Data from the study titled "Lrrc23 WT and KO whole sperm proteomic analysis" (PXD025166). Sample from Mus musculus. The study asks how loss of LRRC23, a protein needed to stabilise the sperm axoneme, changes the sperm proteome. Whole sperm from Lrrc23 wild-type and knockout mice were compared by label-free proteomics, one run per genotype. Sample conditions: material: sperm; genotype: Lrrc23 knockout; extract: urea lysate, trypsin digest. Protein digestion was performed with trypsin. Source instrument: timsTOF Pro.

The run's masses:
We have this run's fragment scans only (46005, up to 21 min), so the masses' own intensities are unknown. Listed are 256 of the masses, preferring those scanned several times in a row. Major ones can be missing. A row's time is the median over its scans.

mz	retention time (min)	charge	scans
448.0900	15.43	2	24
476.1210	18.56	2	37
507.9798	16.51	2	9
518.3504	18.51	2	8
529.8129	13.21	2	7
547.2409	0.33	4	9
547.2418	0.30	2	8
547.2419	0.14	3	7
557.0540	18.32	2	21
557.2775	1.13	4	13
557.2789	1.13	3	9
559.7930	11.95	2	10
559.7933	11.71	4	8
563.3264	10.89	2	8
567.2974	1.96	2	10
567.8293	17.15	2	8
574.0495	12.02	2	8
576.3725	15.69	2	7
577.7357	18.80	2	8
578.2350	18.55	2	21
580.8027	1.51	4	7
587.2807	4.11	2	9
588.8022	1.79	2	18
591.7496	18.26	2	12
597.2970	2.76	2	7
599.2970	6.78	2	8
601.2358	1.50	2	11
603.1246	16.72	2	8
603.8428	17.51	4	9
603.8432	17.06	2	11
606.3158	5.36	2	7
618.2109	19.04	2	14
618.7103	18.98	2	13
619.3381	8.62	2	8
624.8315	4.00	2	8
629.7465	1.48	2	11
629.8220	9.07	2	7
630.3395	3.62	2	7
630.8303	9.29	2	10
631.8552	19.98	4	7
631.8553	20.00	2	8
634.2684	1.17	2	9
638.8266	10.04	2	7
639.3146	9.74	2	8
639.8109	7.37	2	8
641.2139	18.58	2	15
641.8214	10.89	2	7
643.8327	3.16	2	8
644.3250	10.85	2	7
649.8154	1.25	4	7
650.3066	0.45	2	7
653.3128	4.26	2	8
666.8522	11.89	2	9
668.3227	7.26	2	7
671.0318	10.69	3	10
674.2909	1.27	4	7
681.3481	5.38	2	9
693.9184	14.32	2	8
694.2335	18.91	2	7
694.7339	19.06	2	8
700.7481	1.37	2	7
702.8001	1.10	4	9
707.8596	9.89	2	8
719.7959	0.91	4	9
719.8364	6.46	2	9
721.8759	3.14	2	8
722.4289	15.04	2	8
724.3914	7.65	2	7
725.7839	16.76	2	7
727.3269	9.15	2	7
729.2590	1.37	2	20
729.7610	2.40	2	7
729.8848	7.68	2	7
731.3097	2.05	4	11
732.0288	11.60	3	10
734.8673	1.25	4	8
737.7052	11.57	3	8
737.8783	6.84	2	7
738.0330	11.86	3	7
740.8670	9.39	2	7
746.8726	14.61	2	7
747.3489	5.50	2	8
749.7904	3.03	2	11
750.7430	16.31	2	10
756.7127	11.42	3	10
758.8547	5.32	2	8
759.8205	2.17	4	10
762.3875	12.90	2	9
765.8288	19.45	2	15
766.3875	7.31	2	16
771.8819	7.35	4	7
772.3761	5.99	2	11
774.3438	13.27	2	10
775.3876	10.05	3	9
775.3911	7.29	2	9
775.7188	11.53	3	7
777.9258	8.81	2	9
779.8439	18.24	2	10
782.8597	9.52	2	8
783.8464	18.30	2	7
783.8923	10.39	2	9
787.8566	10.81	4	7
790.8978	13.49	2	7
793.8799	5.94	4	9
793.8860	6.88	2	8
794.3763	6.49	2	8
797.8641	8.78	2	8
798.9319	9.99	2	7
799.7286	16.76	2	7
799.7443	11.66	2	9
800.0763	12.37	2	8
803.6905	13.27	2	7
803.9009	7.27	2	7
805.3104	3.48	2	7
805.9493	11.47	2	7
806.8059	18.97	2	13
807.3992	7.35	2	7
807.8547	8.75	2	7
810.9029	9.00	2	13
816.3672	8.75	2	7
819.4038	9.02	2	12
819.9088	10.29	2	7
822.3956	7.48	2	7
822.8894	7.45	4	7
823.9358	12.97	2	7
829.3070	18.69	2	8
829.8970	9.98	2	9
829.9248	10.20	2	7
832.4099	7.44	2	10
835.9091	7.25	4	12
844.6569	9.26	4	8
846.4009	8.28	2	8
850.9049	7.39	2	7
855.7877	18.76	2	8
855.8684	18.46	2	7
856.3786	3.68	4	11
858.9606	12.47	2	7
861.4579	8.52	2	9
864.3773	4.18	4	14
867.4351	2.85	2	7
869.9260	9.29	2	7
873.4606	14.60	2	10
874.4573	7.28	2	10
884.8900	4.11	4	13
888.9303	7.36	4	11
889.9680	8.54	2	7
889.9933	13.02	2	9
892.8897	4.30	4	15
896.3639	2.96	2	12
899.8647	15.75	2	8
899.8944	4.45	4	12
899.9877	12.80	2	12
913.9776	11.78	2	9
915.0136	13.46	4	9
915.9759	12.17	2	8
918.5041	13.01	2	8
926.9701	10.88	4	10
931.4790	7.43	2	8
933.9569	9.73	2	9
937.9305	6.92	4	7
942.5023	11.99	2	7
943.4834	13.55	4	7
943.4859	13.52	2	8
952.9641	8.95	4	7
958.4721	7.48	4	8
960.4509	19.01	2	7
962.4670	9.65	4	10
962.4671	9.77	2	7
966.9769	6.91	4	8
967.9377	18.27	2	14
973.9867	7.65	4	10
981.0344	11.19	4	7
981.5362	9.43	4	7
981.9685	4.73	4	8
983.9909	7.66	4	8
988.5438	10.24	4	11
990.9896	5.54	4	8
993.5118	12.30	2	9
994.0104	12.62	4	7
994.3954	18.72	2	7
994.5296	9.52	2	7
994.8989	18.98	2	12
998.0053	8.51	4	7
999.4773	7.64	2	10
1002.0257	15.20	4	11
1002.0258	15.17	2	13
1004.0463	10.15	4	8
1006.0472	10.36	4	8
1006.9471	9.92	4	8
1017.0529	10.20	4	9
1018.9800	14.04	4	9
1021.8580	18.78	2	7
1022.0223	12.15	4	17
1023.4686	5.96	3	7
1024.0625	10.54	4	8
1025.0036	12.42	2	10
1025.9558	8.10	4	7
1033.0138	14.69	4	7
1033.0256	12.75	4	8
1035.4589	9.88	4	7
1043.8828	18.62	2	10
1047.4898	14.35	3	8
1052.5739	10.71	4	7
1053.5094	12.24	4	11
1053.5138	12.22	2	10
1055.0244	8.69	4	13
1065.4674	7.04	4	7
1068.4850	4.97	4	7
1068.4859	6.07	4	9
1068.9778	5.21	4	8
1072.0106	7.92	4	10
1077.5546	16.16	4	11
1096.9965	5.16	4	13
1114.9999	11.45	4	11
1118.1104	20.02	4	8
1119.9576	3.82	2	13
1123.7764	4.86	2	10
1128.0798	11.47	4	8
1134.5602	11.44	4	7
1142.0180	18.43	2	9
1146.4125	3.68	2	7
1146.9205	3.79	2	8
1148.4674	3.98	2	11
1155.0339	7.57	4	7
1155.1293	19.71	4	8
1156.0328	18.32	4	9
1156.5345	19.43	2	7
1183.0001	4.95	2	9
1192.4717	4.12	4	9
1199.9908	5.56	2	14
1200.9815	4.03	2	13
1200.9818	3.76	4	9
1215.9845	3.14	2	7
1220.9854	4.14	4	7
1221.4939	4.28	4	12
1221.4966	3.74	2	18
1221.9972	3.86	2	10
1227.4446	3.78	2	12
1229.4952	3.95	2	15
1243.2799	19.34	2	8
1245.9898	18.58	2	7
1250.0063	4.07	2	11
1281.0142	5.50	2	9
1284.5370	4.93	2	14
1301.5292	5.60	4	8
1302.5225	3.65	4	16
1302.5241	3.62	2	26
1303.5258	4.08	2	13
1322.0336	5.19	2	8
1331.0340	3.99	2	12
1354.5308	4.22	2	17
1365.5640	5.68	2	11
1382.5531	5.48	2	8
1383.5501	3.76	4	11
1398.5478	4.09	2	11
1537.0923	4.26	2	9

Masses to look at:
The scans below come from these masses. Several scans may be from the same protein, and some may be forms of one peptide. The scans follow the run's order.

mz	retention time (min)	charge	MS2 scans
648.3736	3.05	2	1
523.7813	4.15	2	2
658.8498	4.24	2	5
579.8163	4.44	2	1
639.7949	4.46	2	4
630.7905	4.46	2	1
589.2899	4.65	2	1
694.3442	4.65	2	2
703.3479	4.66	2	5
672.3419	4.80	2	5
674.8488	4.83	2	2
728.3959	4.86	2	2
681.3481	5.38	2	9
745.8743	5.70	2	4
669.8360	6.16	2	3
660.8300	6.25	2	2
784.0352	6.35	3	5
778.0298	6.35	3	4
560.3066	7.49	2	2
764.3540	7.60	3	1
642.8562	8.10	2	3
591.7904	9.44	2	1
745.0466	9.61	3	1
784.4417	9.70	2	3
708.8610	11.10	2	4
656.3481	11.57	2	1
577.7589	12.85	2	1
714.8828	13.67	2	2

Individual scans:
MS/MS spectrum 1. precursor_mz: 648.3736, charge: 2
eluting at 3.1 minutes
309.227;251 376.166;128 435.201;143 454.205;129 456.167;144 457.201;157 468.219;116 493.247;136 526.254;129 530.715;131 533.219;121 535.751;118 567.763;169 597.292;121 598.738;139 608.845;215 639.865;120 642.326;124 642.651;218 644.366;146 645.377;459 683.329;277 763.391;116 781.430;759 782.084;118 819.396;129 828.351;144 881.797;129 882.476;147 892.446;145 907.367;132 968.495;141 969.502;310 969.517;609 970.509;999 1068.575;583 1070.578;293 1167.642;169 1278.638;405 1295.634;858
Match: KVVSTHEQVLR
Match probability: 0.99
From: Keratin, type I cytoskeletal 14 (KRT14, P02533, Homo sapiens) (or a close relative), a common contaminant
Matched peaks: 309.227 b3-H2O; 639.865 precursor-NH3^2; 644.366 y5; 781.430 b7; 882.476 y7; 892.446 b8-NH3; 969.517 y8; 1068.575 y9; 1167.642 y10

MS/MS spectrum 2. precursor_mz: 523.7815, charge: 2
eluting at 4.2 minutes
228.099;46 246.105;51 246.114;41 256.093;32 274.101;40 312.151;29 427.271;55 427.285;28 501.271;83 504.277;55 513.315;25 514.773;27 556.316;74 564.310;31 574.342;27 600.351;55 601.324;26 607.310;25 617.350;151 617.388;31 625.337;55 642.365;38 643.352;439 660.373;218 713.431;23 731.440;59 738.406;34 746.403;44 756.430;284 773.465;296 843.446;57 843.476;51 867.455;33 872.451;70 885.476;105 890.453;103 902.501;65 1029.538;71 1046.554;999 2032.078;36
Match: [Carbamidomethyl]-SEISELRR
Match probability: 0.85
From: Keratin, type I cytoskeletal 14 (KRT14, P02533, Homo sapiens) (or a close relative), a common contaminant
Matched peaks: 246.105 a2; 256.093 b2-H2O; 274.101 b2; 427.271 y3-NH3; 514.773 precursor-H2O^2; 556.316 y4-NH3; 642.365 y5-H2O; 643.352 y5-NH3; 660.373 y5; 756.430 y6-NH3; 773.465 y6; 872.451 b7; 885.476 y7-NH3; 902.501 y7; 1046.554 precursor

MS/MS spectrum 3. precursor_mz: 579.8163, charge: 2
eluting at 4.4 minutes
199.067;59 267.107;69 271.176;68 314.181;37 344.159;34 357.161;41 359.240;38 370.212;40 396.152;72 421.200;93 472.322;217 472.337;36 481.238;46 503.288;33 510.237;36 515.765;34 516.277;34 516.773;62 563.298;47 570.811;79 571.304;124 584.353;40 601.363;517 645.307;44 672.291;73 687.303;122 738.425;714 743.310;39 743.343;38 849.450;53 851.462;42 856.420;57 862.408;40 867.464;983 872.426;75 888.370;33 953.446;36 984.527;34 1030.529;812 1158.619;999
Match: KYEHELALR
Match probability: 0.99
From: Keratin, type I cytoskeletal 16 (KRT16, P08779, Homo sapiens) (or a close relative), a common contaminant
Matched peaks: 267.107 internal EH; 271.176 y2-NH3; 344.159 b5^2; 359.240 y3; 396.152 internal EHE; 421.200 b3; 472.322 y4; 515.765 y8^2; 570.811 precursor-H2O^2; 571.304 precursor-NH3^2; 601.363 y5; 687.303 b5; 738.425 y6; 849.450 y7-H2O; 867.464 y7; 984.527 b8; 1030.529 y8; 1158.619 precursor

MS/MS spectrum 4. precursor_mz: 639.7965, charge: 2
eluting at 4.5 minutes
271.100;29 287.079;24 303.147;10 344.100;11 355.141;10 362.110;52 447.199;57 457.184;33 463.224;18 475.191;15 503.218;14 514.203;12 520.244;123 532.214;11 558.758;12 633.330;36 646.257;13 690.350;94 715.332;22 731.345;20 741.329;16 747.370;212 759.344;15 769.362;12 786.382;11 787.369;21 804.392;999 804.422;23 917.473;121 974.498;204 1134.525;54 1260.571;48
Match: GSC[Carbamidomethyl]GIGGGIGGGSSR
Match probability: 0.99
From: Keratin, type I cytoskeletal 14 (KRT14, P02533, Homo sapiens) (or a close relative), a common contaminant
Matched peaks: 287.079 b3-H2O; 344.100 b4-H2O; 362.110 b4; 447.199 a5; 457.184 b5-H2O; 463.224 y5; 475.191 b5; 503.218 y6-NH3; 514.203 b6-H2O; 520.244 y6; 532.214 b6; 558.758 y13-H2O^2; 633.330 y7; 646.257 b8; 690.350 y8; 731.345 a9; 741.329 b9-H2O; 747.370 y9; 759.344 b9; 786.382 y10-H2O; 787.369 y10-NH3; 804.392 y10; 917.473 y11; 974.498 y12; 1134.525 y13

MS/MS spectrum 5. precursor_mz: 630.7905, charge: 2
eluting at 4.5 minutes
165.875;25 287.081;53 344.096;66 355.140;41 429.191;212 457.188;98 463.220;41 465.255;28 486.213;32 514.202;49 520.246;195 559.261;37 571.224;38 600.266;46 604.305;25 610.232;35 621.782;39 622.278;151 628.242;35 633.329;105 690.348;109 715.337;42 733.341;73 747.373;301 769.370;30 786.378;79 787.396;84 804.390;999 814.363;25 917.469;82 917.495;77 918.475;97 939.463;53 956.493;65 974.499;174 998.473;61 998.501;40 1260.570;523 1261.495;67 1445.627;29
Against scan 4, the neutral mass is about 18.01 Da lighter. Shared peaks include that scan's y5, y6, y7, y8, y9, y10, y11 and y12. Moved by the same mass: that scan's b4 to 344.096, b5 to 457.188, b6 to 514.202, b8 to 628.242.
Match: GS[Dehydrated]C[Carbamidomethyl]GIGGGIGGGSSR
Match probability: 0.85
From: Keratin, type I cytoskeletal 14 (KRT14, P02533, Homo sapiens) (or a close relative), a common contaminant
Matched peaks: 287.081 b3; 344.096 b4; 429.191 a5; 457.188 b5; 463.220 y5; 486.213 a6; 514.202 b6; 520.246 y6; 559.261 y13-NH3^2; 571.224 b7; 610.232 b8-H2O; 621.782 precursor-H2O^2; 622.278 precursor-NH3^2; 628.242 b8; 633.329 y7; 690.348 y8; 747.373 y9; 786.378 y10-H2O; 804.390 y10; 917.469 y11; 956.493 y12-H2O; 974.499 y12; 1260.570 precursor

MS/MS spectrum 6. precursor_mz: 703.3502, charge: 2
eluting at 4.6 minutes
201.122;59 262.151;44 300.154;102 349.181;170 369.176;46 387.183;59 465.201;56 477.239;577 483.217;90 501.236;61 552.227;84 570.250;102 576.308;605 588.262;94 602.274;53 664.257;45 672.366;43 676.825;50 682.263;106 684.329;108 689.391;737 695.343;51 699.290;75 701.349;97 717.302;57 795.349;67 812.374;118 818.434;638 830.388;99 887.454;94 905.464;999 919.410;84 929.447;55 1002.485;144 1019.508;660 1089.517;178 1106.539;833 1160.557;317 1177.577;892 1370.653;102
Match: EVASNSELVQSSR
Match probability: 0.99
From: Keratin, type I cytoskeletal 16 (KRT16, P08779, Homo sapiens) (or a close relative), a common contaminant
Matched peaks: 201.122 a2; 262.151 y2; 300.154 b3; 349.181 y3; 369.176 b4-H2O; 387.183 b4; 477.239 y4; 483.217 b5-H2O; 570.250 b6-H2O; 576.308 y5; 588.262 b6; 672.366 y6-NH3; 689.391 y6; 699.290 b7-H2O; 717.302 b7; 812.374 b8-H2O; 818.434 y7; 830.388 b8; 887.454 y8-H2O; 905.464 y8; 929.447 b9; 1002.485 y9-NH3; 1019.508 y9; 1089.517 y10-NH3; 1106.539 y10; 1160.557 y11-NH3; 1177.577 y11

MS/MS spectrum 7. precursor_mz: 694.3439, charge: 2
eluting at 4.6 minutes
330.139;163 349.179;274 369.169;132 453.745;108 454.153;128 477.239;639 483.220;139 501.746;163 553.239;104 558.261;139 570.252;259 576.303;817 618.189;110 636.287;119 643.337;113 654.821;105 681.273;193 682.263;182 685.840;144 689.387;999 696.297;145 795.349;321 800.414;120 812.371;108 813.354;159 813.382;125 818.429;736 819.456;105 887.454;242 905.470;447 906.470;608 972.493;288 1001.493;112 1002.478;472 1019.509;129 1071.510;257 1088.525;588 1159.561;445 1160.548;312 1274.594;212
Against scan 6, the neutral mass is about 18.01 Da lighter. The peaks in common include scan 6's y3, y4, y5, y6, y7, y8 and y9. Shifted by that mass: scan 6's b4 to 369.169, b6 to 570.252, b8 to 812.371, y10 to 1088.525, y11 to 1159.561.
Match: EVAS[Dehydrated]NSELVQSSR
Match probability: 0.85
From: Keratin, type I cytoskeletal 16 (KRT16, P08779, Homo sapiens) (or a close relative), a common contaminant
Matched peaks: 349.179 y3; 369.169 b4; 477.239 y4; 483.220 b5; 501.746 y9-NH3^2; 570.252 b6; 576.303 y5; 681.273 b7-H2O; 682.263 b7-NH3; 689.387 y6; 795.349 b8-NH3; 800.414 y7-H2O; 812.371 b8; 818.429 y7; 887.454 y8-H2O; 905.470 y8; 1001.493 y9-H2O; 1002.478 y9-NH3; 1019.509 y9; 1071.510 y10-NH3; 1088.525 y10; 1159.561 y11

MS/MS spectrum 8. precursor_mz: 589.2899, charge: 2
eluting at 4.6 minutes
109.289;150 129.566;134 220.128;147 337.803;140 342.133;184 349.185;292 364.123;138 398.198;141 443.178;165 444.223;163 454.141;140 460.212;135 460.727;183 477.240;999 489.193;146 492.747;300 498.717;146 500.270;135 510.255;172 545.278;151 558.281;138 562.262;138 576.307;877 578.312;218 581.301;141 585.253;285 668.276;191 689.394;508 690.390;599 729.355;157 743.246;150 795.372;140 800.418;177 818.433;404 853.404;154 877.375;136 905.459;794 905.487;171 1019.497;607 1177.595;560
Against scan 6, this peptide measures about 228.12 Da lighter. Shared peaks include that scan's y3, y4, y5, y6, y7, y8 and y9. Shifted by that mass: scan 6's b7 to 489.193 (b5 here).
Match: ASNSELVQSSR
Match probability: 0.99
From: Keratin, type I cytoskeletal 16 (KRT16, P08779, Homo sapiens) (or a close relative), a common contaminant
Matched peaks: 349.185 y3; 460.212 y4-NH3; 477.240 y4; 489.193 b5; 510.255 y9^2; 576.307 y5; 585.253 b6-NH3; 689.394 y6; 800.418 y7-H2O; 818.433 y7; 905.459 y8; 1019.497 y9

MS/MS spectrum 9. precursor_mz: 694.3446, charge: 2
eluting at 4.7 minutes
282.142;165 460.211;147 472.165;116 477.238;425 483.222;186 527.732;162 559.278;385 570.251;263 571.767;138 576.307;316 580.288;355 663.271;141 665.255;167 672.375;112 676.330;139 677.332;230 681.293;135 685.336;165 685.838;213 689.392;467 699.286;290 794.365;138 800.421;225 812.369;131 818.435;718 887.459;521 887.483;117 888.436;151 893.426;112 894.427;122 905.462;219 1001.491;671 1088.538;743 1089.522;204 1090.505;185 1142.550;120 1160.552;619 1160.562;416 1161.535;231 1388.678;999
Same precursor as scan 7 and at about the same time. A modification may sit on another residue here, which would move the fragments between the two sites. The peaks in common include that scan's b6, b8, y4, y5, y6, y7 and y10.
Match: EVASNS[Dehydrated]ELVQSSR
Match probability: 0.75
Other contenders: EVASNSE[Dehydrated]LVQSSR (0.10)
From: Keratin, type I cytoskeletal 16 (KRT16, P08779, Homo sapiens) (or a close relative), a common contaminant
Matched peaks (top candidate): 282.142 b3-H2O; 460.211 y4-NH3; 477.238 y4; 483.222 b5-H2O; 559.278 y5-NH3; 570.251 b6; 571.767 y11-NH3^2; 576.307 y5; 580.288 y11^2; 672.375 y6-NH3; 681.293 b7-H2O; 685.336 precursor-H2O^2; 685.838 precursor-NH3^2; 689.392 y6; 699.286 b7; 794.365 b8-H2O; 800.421 y7-H2O; 812.369 b8; 818.435 y7; 887.459 y8; 893.426 b9-H2O; 894.427 b9-NH3; 1001.491 y9; 1088.538 y10; 1142.550 y11-NH3

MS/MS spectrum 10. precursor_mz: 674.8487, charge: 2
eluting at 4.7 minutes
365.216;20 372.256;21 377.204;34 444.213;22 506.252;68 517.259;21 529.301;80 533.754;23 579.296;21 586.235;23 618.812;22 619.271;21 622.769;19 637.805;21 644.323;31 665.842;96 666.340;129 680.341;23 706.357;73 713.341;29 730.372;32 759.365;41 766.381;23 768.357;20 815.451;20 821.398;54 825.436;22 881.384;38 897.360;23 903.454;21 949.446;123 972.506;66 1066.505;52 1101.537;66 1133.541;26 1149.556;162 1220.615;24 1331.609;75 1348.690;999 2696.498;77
Match: KASLENSLEETK
Match probability: 0.99
From: Keratin, type I cytoskeletal 14 (KRT14, P02533, Homo sapiens) (or a close relative), a common contaminant
Matched peaks: 377.204 y3; 506.252 y4; 529.301 b5; 665.842 precursor-H2O^2; 666.340 precursor-NH3^2; 706.357 y6; 713.341 b7-NH3; 730.372 b7; 825.436 b8-H2O; 949.446 y8; 972.506 b9; 1101.537 b10; 1149.556 y10; 1220.615 y11; 1348.690 precursor

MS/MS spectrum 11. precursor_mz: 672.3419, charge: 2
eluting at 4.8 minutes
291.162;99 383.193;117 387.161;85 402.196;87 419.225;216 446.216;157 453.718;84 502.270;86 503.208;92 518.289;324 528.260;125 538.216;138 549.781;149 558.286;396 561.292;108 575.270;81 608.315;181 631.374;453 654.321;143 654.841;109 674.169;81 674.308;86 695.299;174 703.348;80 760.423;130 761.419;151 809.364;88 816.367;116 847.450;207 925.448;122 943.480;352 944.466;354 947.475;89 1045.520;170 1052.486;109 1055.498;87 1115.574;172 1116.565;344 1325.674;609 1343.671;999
Match: EVAT[Dehydrated]NSELVQSGK
Match probability: 0.45
Other contenders: EVATNS[Dehydrated]ELVQSGK (0.15)
From: Keratin, type I cytoskeletal 14 (KRT14, P02533, Homo sapiens) (or a close relative), a common contaminant, if the peptide is right
Matched peaks (top candidate): 291.162 y3; 383.193 b4; 402.196 y4-NH3; 419.225 y4; 518.289 y5; 549.781 y11-NH3^2; 558.286 y11^2; 631.374 y6; 695.299 b7-H2O; 760.423 y7; 809.364 b8-NH3; 847.450 y8; 925.448 b9; 943.480 y9-H2O; 944.466 y9-NH3; 1115.574 y11; 1343.671 precursor

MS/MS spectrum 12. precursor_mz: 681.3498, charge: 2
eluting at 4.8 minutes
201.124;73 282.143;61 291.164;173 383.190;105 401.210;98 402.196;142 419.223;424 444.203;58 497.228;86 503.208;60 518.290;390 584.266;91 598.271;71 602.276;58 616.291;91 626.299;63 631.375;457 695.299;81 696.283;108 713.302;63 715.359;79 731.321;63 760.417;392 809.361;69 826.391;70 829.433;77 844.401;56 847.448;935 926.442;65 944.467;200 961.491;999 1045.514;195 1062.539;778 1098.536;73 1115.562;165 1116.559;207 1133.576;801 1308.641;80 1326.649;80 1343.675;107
Match: EVATNSELVQSGK
Match probability: 0.99
From: Keratin, type I cytoskeletal 14 (KRT14, P02533, Homo sapiens) (or a close relative), a common contaminant
Matched peaks: 201.124 a2; 282.143 b3-H2O; 291.164 y3; 383.190 b4-H2O; 401.210 y4-H2O; 402.196 y4-NH3; 419.223 y4; 497.228 b5-H2O; 518.290 y5; 584.266 b6-H2O; 602.276 b6; 631.375 y6; 713.302 b7-H2O; 731.321 b7; 760.417 y7; 826.391 b8-H2O; 829.433 y8-H2O; 844.401 b8; 847.448 y8; 926.442 b9-NH3; 944.467 y9-NH3; 961.491 y9; 1045.514 y10-NH3; 1062.539 y10; 1115.562 y11-H2O; 1116.559 y11-H2O M+1; 1133.576 y11

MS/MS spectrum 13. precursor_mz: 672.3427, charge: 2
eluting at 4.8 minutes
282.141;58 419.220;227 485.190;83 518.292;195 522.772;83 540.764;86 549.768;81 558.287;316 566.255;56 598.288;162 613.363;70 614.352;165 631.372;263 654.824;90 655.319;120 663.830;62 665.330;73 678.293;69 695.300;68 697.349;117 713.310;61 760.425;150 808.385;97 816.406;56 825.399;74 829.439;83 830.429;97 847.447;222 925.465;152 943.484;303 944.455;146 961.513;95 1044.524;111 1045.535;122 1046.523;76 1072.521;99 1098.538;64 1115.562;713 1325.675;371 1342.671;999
Match: unassigned

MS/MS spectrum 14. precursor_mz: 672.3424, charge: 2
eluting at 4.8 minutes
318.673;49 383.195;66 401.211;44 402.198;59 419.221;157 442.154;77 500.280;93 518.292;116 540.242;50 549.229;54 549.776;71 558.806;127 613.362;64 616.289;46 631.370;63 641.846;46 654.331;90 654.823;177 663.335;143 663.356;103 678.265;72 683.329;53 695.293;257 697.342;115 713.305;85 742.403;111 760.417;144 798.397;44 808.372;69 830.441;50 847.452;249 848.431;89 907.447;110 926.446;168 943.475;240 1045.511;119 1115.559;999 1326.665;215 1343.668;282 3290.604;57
Match: EVATNS[Dehydrated]ELVQSGK
Match probability: 0.15
Other contenders: EVAT[Dehydrated]NSELVQSGK (0.10)
From: Keratin, type I cytoskeletal 14 (KRT14, P02533, Homo sapiens) (or a close relative), a common contaminant, if the peptide is right
Matched peaks (top candidate): 383.195 b4-H2O; 401.211 y4-H2O; 402.198 y4-NH3; 419.221 y4; 500.280 y5-H2O; 518.292 y5; 549.776 y11-NH3^2; 613.362 y6-H2O; 631.370 y6; 663.335 precursor-H2O^2; 695.293 b7-H2O; 713.305 b7; 742.403 y7-H2O; 760.417 y7; 808.372 b8-H2O; 907.447 b9-H2O; 926.446 y9-NH3; 943.475 y9; 1115.559 y11; 1343.668 precursor

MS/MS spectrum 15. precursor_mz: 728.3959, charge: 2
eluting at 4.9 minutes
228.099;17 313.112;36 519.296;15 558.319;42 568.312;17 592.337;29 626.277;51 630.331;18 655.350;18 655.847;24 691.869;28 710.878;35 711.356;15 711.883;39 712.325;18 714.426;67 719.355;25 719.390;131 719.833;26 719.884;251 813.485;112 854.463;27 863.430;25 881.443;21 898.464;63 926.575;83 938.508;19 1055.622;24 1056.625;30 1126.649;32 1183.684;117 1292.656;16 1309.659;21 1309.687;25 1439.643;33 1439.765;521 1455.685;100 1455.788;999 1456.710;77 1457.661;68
Match: [Carbamidomethyl]-QSGAELVRPGASVK
Match probability: 0.60
From: Igh protein (Igh, Q505N9), if the peptide is right
Matched peaks: 313.112 b3-NH3; 558.319 y6; 592.337 y12^2; 626.277 b6-NH3; 655.350 b13^2; 655.847 b13^2 M+1; 714.426 y7; 719.390 precursor-H2O^2; 719.884 precursor-NH3^2; 813.485 y8; 881.443 b8-NH3; 898.464 b8; 926.575 y9; 1055.622 y10; 1056.625 y10 M+1; 1126.649 y11; 1183.684 y12; 1292.656 b13-NH3; 1309.687 b13; 1455.788 precursor

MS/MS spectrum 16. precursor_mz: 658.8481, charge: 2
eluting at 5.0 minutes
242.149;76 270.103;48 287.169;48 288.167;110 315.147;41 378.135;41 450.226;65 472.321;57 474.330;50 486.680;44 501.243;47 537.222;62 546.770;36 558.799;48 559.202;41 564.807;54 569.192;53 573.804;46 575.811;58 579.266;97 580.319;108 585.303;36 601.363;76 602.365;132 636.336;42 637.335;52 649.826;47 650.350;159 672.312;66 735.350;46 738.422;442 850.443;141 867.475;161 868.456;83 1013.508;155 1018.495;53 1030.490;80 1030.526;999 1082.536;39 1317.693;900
Match: [Carbamidomethyl]-TKYEHELALR
Match probability: 0.50
Other contenders: TK[Carbamidomethyl]YEHELALR (0.20)
From: Keratin, type I cytoskeletal 16 (KRT16, P08779, Homo sapiens) (or a close relative), a common contaminant, if the peptide is right
Matched peaks (top candidate): 287.169 b2; 450.226 b3; 472.321 y4; 579.266 b4; 601.363 y5; 738.422 y6; 850.443 y7-NH3; 1013.508 y8-NH3; 1030.526 y8

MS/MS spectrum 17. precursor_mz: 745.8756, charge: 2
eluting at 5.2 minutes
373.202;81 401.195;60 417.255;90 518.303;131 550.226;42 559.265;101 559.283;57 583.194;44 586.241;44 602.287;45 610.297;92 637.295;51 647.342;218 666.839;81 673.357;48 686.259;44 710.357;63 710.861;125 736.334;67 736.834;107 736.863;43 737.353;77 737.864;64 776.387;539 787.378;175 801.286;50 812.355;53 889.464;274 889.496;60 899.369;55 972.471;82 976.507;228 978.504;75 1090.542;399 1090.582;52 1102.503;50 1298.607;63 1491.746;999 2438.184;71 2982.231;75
Match: ASLENSLEETK[Carbamidomethyl]GR
Match probability: 0.70
From: Keratin, type I cytoskeletal 14 (KRT14, P02533, Homo sapiens) (or a close relative), a common contaminant, if the peptide is right
Matched peaks: 401.195 b4; 417.255 y3; 518.303 y4; 610.297 y10^2; 647.342 y5; 666.839 y11^2; 710.357 y12^2; 736.863 precursor-H2O^2; 737.353 precursor-NH3^2; 776.387 y6; 889.464 y7; 976.507 y8; 1090.542 y9; 1298.607 b12-H2O

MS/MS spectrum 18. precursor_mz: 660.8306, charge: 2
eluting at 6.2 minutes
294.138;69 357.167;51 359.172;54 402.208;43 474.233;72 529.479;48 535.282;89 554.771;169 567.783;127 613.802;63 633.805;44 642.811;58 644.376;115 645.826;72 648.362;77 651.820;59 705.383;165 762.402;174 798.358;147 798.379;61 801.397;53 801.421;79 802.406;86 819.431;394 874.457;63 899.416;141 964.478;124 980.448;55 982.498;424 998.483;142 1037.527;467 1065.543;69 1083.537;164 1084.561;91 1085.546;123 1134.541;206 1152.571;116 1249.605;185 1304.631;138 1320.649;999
Match: APS[Dehydrated]TYGGGLSVSSR
Match probability: 0.75
Other contenders: APST[Dehydrated]YGGGLSVSSR (0.15)
From: Keratin, type I cytoskeletal 16 (KRT16, P08779, Homo sapiens) (or a close relative), a common contaminant
Matched peaks (top candidate): 535.282 y5; 567.783 y12-H2O^2; 648.362 y6; 651.820 precursor-H2O^2; 705.383 y7; 762.402 y8; 801.421 y9-H2O; 802.406 y9-NH3; 819.431 y9; 964.478 y10-H2O; 982.498 y10; 1065.543 y11-H2O; 1083.537 y11; 1134.541 y12-H2O; 1152.571 y12; 1249.605 y13; 1320.649 precursor

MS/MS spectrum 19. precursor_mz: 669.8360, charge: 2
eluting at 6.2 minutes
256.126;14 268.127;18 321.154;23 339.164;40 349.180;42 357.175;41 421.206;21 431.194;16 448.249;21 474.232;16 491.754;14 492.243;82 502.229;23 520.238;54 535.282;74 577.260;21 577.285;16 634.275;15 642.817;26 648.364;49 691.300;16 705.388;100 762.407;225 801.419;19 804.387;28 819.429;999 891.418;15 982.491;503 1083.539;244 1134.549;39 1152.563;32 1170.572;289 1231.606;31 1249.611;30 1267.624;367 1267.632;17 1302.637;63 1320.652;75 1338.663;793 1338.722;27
Match: APSTYGGGLSVSSR
Match probability: 0.99
From: Keratin, type I cytoskeletal 16 (KRT16, P08779, Homo sapiens) (or a close relative), a common contaminant
Matched peaks: 256.126 b3; 339.164 b4-H2O; 349.180 y3; 357.175 b4; 448.249 y4; 491.754 y10^2; 492.243 a5; 502.229 b5-H2O; 520.238 b5; 535.282 y5; 577.260 b6; 634.275 b7; 648.364 y6; 691.300 b8; 705.388 y7; 762.407 y8; 801.419 y9-H2O; 804.387 b9; 819.429 y9; 891.418 b10; 982.491 y10; 1083.539 y11; 1152.563 y12-H2O; 1170.572 y12; 1249.611 y13-H2O; 1267.624 y13; 1338.663 precursor

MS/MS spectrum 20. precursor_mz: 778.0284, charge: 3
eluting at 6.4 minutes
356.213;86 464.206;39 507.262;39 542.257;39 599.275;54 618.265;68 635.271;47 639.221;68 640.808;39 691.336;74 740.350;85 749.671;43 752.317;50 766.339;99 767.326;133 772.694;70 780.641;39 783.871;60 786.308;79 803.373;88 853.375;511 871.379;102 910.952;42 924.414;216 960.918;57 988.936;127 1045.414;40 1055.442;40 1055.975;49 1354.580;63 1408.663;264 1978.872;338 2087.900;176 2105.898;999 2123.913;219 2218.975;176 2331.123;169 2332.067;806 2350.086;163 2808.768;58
Match: unknown

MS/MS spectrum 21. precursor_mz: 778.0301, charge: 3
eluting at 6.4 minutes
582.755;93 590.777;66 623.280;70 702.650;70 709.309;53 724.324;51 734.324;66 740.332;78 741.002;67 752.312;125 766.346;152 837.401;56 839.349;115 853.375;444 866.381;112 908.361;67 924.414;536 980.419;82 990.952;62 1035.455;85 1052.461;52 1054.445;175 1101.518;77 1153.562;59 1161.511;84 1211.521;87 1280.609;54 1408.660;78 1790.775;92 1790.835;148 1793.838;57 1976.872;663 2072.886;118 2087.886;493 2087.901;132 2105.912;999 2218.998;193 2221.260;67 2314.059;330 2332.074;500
Match: LLEGEDAHLSSQQASGQSYSS[Dehydrated]R
Match probability: 0.10
Other contenders: LLEGEDAHLSSQQASGQS[Dehydrated]YSSR (0.10); LLEGEDAHLSSQQASGQSYS[Dehydrated]SR (0.10)
From: Keratin, type I cytoskeletal 16 (KRT16, P08779, Homo sapiens) (or a close relative), a common contaminant, if the peptide is right
Matched peaks (top candidate): 590.777 y11^2; 740.332 y21^3; 766.346 y7; 853.375 y8; 924.414 y9; 980.419 y19-NH3^2; 1035.455 y10-NH3; 1052.461 y10; 1280.609 b12; 1408.660 b13; 1790.835 y17; 1976.872 y19; 2087.901 y20-H2O; 2105.912 y20; 2218.998 y21; 2332.074 precursor

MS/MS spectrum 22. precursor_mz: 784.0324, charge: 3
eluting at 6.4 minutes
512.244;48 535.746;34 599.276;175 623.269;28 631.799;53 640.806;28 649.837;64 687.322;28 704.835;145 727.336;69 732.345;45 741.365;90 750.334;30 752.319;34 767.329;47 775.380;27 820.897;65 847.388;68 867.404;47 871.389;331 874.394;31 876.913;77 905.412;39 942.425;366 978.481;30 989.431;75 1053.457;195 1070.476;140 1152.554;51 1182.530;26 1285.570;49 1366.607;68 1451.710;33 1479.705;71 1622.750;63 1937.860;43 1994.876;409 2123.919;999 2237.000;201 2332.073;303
Match: LLEGEDAHLSSQQASGQSYSSR
Match probability: 0.99
From: Keratin, type I cytoskeletal 16 (KRT16, P08779, Homo sapiens) (or a close relative), a common contaminant
Matched peaks: 512.244 y4; 535.746 y10^2; 599.276 y5; 631.799 b12-H2O^2; 640.806 b12^2; 704.835 b13^2; 727.336 y6; 767.329 y7-NH3; 847.388 y16^2; 867.404 b17-H2O^2; 871.389 y8; 942.425 y9; 978.481 b9; 989.431 y19-NH3^2; 1053.457 y10-NH3; 1070.476 y10; 1152.554 b11; 1285.570 y12; 1451.710 a14; 1479.705 b14; 1622.750 y15; 1937.860 y18; 1994.876 y19; 2123.919 y20; 2237.000 y21

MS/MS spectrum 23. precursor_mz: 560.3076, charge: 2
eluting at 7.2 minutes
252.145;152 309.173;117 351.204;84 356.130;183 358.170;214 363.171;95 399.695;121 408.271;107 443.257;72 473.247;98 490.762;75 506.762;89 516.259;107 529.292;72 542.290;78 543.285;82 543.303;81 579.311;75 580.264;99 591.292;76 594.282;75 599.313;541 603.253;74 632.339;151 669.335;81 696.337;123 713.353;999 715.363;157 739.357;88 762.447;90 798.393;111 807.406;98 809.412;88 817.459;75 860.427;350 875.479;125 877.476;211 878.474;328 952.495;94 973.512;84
Match: unknown

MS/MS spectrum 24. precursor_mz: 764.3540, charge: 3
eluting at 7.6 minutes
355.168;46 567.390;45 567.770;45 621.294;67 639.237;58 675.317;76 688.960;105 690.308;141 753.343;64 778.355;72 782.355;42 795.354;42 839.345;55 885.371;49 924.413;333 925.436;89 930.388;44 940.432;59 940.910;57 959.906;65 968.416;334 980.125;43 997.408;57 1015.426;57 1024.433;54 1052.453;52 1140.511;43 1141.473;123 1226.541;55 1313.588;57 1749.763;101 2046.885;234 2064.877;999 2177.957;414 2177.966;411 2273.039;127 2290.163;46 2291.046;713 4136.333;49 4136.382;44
Match: LLEGEDAHLSS[Dehydrated]SQFSSGSQSSR
Match probability: 0.20
Other contenders: LLEGEDAHLSSSQFSS[Dehydrated]GSQSSR (0.10); LLEGEDAHLS[Dehydrated]SSQFSSGSQSSR (0.05)
From: Keratin, type I cytoskeletal 14 (KRT14, P02533, Homo sapiens) (or a close relative), a common contaminant, if the peptide is right
Matched peaks (top candidate): 567.770 b11^2; 621.294 y6; 675.317 b13^2; 688.960 y20^3; 690.308 y7-H2O; 782.355 y15^2; 795.354 y8; 924.413 y9-H2O; 959.906 y19-NH3^2; 968.416 y19^2; 1024.433 y20-NH3^2; 1226.541 y12; 1313.588 y13; 1749.763 y17; 2046.885 y20-H2O; 2064.877 y20; 2177.966 y21; 2291.046 precursor

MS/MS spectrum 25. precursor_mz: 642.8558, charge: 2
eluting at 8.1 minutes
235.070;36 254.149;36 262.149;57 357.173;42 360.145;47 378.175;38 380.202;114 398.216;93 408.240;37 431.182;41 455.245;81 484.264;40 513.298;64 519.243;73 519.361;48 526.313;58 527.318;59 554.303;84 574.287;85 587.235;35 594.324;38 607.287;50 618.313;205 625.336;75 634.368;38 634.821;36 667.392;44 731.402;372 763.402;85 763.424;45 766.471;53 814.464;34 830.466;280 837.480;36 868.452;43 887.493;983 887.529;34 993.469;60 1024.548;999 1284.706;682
Match: FLHGVIVAADSR
Match probability: 0.99
From: Proteasome subunit beta type-5 (Psmb5, O55234)
Matched peaks: 262.149 y2; 357.173 internal VAAD; 360.145 y3-NH3; 380.202 b3-H2O; 398.216 b3; 431.182 y4-NH3; 455.245 b4; 519.243 y5; 526.313 a5; 554.303 b5; 618.313 y6; 667.392 b6; 731.402 y7; 766.471 b7; 830.466 y8; 837.480 b8; 887.493 y9; 1024.548 y10; 1284.706 precursor

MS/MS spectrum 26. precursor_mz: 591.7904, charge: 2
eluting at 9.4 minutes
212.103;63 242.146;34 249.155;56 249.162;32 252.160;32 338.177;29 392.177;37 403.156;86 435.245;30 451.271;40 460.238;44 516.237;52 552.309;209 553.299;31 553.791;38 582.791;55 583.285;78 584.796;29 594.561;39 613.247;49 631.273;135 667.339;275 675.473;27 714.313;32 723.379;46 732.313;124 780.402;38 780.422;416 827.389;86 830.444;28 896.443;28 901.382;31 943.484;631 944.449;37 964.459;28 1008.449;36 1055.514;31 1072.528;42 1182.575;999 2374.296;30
Match: QE[Dehydrated]YLDTLYR
Match probability: 0.65
From: Eukaryotic translation initiation factor 3 subunit E (Eif3e, P60229), if the peptide is right
Matched peaks: 212.103 a2; 338.177 y2; 392.177 internal YLD; 403.156 b3; 451.271 y3; 516.237 b4; 552.309 y4; 582.791 precursor-H2O^2; 583.285 precursor-NH3^2; 613.247 b5-H2O; 631.273 b5; 667.339 y5; 714.313 b6-H2O; 732.313 b6; 780.422 y6; 827.389 b7-H2O; 943.484 y7; 1008.449 b8; 1182.575 precursor

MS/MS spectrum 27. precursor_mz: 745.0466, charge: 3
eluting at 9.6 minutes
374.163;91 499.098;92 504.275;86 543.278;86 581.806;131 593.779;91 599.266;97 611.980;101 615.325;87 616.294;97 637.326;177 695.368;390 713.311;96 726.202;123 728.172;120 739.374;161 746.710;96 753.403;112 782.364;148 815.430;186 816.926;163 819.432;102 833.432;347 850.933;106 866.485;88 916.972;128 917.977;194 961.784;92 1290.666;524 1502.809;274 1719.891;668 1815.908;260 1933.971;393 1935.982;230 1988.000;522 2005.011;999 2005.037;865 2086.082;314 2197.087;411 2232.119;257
Match: EVATNSELVQSGK[Carbamidomethyl]SEISELR
Match probability: 0.40
From: Keratin, type I cytoskeletal 14 (KRT14, P02533, Homo sapiens) (or a close relative), a common contaminant, if the peptide is right
Matched peaks: 374.163 internal ATNS; 504.275 y4; 581.806 y10^2; 637.326 y11-NH3^2; 695.368 y12^2; 713.311 b7-H2O; 739.374 precursor-NH3^3; 815.430 y7-H2O; 833.432 y7; 850.933 y15-H2O^2; 916.972 y16^2; 1290.666 y11; 1502.809 y13; 1815.908 y16-NH3; 1933.971 y17; 1988.000 y18-NH3; 2005.011 y18; 2086.082 y19-H2O

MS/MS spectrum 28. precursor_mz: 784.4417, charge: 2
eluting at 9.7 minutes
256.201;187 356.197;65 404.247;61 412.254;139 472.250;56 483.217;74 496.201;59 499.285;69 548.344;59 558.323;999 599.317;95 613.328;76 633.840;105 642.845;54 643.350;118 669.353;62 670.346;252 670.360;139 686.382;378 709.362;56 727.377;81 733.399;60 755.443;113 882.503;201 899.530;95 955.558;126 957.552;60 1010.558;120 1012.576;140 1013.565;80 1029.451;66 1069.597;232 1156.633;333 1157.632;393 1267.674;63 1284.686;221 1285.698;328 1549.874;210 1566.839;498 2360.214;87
Match: [Carbamidomethyl]-LLQSGGGLVQPGGSLK
Match probability: 0.70
From: a variant or close relative of Igh protein (Igh, Q505N9), if the peptide is right
Matched peaks: 256.201 a2; 404.247 y4; 412.254 b3; 499.285 b4; 558.323 y6; 613.328 b6; 633.840 y14-H2O^2; 642.845 y14^2; 669.353 y7-NH3; 670.346 b7; 686.382 y7; 882.503 b9; 955.558 y10; 1010.558 b10; 1012.576 y11; 1069.597 y12; 1156.633 y13; 1157.632 y13 M+1; 1267.674 y14-NH3; 1284.686 y14; 1285.698 y14 M+1

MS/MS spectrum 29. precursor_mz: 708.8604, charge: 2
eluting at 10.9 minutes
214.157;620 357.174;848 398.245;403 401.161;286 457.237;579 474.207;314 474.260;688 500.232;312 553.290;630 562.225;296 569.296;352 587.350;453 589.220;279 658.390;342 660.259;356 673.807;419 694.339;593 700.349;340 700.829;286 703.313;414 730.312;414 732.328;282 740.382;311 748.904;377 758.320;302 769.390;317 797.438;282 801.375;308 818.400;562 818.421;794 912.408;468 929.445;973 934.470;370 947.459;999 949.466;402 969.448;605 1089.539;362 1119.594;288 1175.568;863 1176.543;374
Match: [Carbamidomethyl]-LADLEC[Carbamidomethyl]ALQQAK
Match probability: 0.70
Matched peaks: 214.157 a2; 357.174 b3; 457.237 y4-NH3; 474.260 y4; 587.350 y5; 658.390 y6; 700.349 precursor-NH3^2; 818.421 y7; 929.445 y8-H2O; 947.459 y8; 1175.568 y10

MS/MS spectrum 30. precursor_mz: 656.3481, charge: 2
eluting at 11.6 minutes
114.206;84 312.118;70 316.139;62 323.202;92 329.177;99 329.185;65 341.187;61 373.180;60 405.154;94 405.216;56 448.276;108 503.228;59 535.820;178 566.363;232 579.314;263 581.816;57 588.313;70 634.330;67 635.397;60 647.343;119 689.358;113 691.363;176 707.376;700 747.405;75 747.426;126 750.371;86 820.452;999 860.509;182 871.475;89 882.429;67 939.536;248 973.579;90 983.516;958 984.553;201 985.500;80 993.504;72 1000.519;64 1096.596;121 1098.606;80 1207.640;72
Match: NTLYLQMTSLK
Match probability: 0.99
From: a variant or close relative of Igh protein (Igh, Q505N9)
Matched peaks: 329.185 b3; 448.276 y4; 579.314 y5; 588.313 b5-NH3; 647.343 precursor-H2O^2; 689.358 y6-H2O; 707.376 y6; 820.452 y7; 983.516 y8; 1096.596 y9

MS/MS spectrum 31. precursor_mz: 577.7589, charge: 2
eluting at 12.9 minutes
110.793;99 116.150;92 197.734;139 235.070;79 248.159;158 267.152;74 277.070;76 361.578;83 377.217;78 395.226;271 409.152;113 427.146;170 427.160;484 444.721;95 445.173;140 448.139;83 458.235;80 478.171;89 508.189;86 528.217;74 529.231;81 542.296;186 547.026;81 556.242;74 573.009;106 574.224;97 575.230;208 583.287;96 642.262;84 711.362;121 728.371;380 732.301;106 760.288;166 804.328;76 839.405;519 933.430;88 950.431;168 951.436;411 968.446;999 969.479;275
Match: DAEE[Dehydrated]WFFTK
Match probability: 0.85
Other contenders: DAE[Dehydrated]EWFFTK (0.05)
From: Keratin, type I cytoskeletal 14 (KRT14, P02533, Homo sapiens) (or a close relative), a common contaminant
Matched peaks (top candidate): 248.159 y2; 377.217 y3-H2O; 395.226 y3; 427.146 b4; 427.160 internal EE[Dehydrated]W; 542.296 y4; 574.224 internal EE[Dehydrated]WF; 728.371 y5; 760.288 b6; 839.405 y6; 950.431 y7-H2O; 968.446 y7

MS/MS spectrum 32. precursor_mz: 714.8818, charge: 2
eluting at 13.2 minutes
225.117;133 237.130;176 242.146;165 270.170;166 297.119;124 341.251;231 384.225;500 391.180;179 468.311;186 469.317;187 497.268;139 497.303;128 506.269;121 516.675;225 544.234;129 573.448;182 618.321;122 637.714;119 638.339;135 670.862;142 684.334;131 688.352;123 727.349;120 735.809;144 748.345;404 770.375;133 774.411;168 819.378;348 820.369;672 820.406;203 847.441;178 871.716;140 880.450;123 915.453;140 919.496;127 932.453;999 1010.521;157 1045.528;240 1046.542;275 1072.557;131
Match: AALQLIAEDLDEK
Match probability: 0.80
From: Intraflagellar transport protein 140 homolog (Ift140, E9PY46), if the peptide is right
Matched peaks: 384.225 b4; 391.180 y3; 497.303 b5; 670.862 y12-NH3^2; 748.345 y6; 819.378 y7; 932.453 y8; 1045.528 y9

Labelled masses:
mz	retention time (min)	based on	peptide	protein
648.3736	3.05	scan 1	KVVSTHEQVLR	KRT14 of Homo sapiens (or a close relative), a contaminant
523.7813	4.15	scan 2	[Carbamidomethyl]-SEISELRR	KRT14 of Homo sapiens (or a close relative), a contaminant
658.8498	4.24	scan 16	[Carbamidomethyl]-TKYEHELALR (only a guess)	KRT16 of Homo sapiens (or a close relative), a contaminant, if the peptide is right
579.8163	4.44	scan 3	KYEHELALR	KRT16 of Homo sapiens (or a close relative), a contaminant
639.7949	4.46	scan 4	GSC[Carbamidomethyl]GIGGGIGGGSSR	KRT14 of Homo sapiens (or a close relative), a contaminant
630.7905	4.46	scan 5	GS[Dehydrated]C[Carbamidomethyl]GIGGGIGGGSSR	KRT14 of Homo sapiens (or a close relative), a contaminant
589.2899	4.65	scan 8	ASNSELVQSSR	KRT16 of Homo sapiens (or a close relative), a contaminant
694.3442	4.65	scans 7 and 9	EVAS[Dehydrated]NSELVQSSR	KRT16 of Homo sapiens (or a close relative), a contaminant
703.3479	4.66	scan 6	EVASNSELVQSSR	KRT16 of Homo sapiens (or a close relative), a contaminant
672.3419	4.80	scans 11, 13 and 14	EVAT[Dehydrated]NSELVQSGK (only a guess)	KRT14 of Homo sapiens (or a close relative), a contaminant, if the peptide is right
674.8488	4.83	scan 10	KASLENSLEETK	KRT14 of Homo sapiens (or a close relative), a contaminant
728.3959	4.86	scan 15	[Carbamidomethyl]-QSGAELVRPGASVK (uncertain)	Igh, if the peptide is right
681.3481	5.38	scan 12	EVATNSELVQSGK	KRT14 of Homo sapiens (or a close relative), a contaminant
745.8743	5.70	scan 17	ASLENSLEETK[Carbamidomethyl]GR (uncertain)	KRT14 of Homo sapiens (or a close relative), a contaminant, if the peptide is right
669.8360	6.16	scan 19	APSTYGGGLSVSSR	KRT16 of Homo sapiens (or a close relative), a contaminant
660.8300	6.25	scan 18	APS[Dehydrated]TYGGGLSVSSR (site uncertain)	KRT16 of Homo sapiens (or a close relative), a contaminant
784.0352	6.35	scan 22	LLEGEDAHLSSQQASGQSYSSR	KRT16 of Homo sapiens (or a close relative), a contaminant
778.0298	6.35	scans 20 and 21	LLEGEDAHLSSQQASGQSYSS[Dehydrated]R (only a guess)	KRT16 of Homo sapiens (or a close relative), a contaminant, if the peptide is right
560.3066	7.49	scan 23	no label	-
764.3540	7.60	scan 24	LLEGEDAHLSS[Dehydrated]SQFSSGSQSSR (only a guess)	KRT14 of Homo sapiens (or a close relative), a contaminant, if the peptide is right
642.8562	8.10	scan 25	FLHGVIVAADSR	Psmb5
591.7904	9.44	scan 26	QE[Dehydrated]YLDTLYR (uncertain)	Eif3e, if the peptide is right
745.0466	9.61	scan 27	EVATNSELVQSGK[Carbamidomethyl]SEISELR (only a guess)	KRT14 of Homo sapiens (or a close relative), a contaminant, if the peptide is right
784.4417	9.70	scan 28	[Carbamidomethyl]-LLQSGGGLVQPGGSLK (uncertain)	a variant or close relative of Igh, if the peptide is right
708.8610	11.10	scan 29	[Carbamidomethyl]-LADLEC[Carbamidomethyl]ALQQAK (uncertain)	-
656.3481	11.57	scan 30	NTLYLQMTSLK	a variant or close relative of Igh
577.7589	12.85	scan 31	DAEE[Dehydrated]WFFTK (site uncertain)	KRT14 of Homo sapiens (or a close relative), a contaminant
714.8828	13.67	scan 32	AALQLIAEDLDEK (uncertain)	Ift140, if the peptide is right

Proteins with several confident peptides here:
- Scans 1, 2, 4, 5, 10, 12 and 31: 6 peptides of Keratin, type I cytoskeletal 14 (KRT14, P02533, Homo sapiens), a common contaminant. These scans cover residues 16-30, 301-309, 316-336, 352-363 and 459-469 of its 472 residues. 2 of the peptides could also come from a close relative. Scans 11, 14, 17, 24 and 27 may belong here too.
- Scans 3, 6, 7, 8, 9, 18, 19 and 22: 5 peptides of Keratin, type I cytoskeletal 16 (KRT16, P08779, Homo sapiens), a common contaminant. These scans cover residues 42-55, 205-213, 318-330 and 420-441 of its 473 residues. Scans 16 and 21 may belong here too.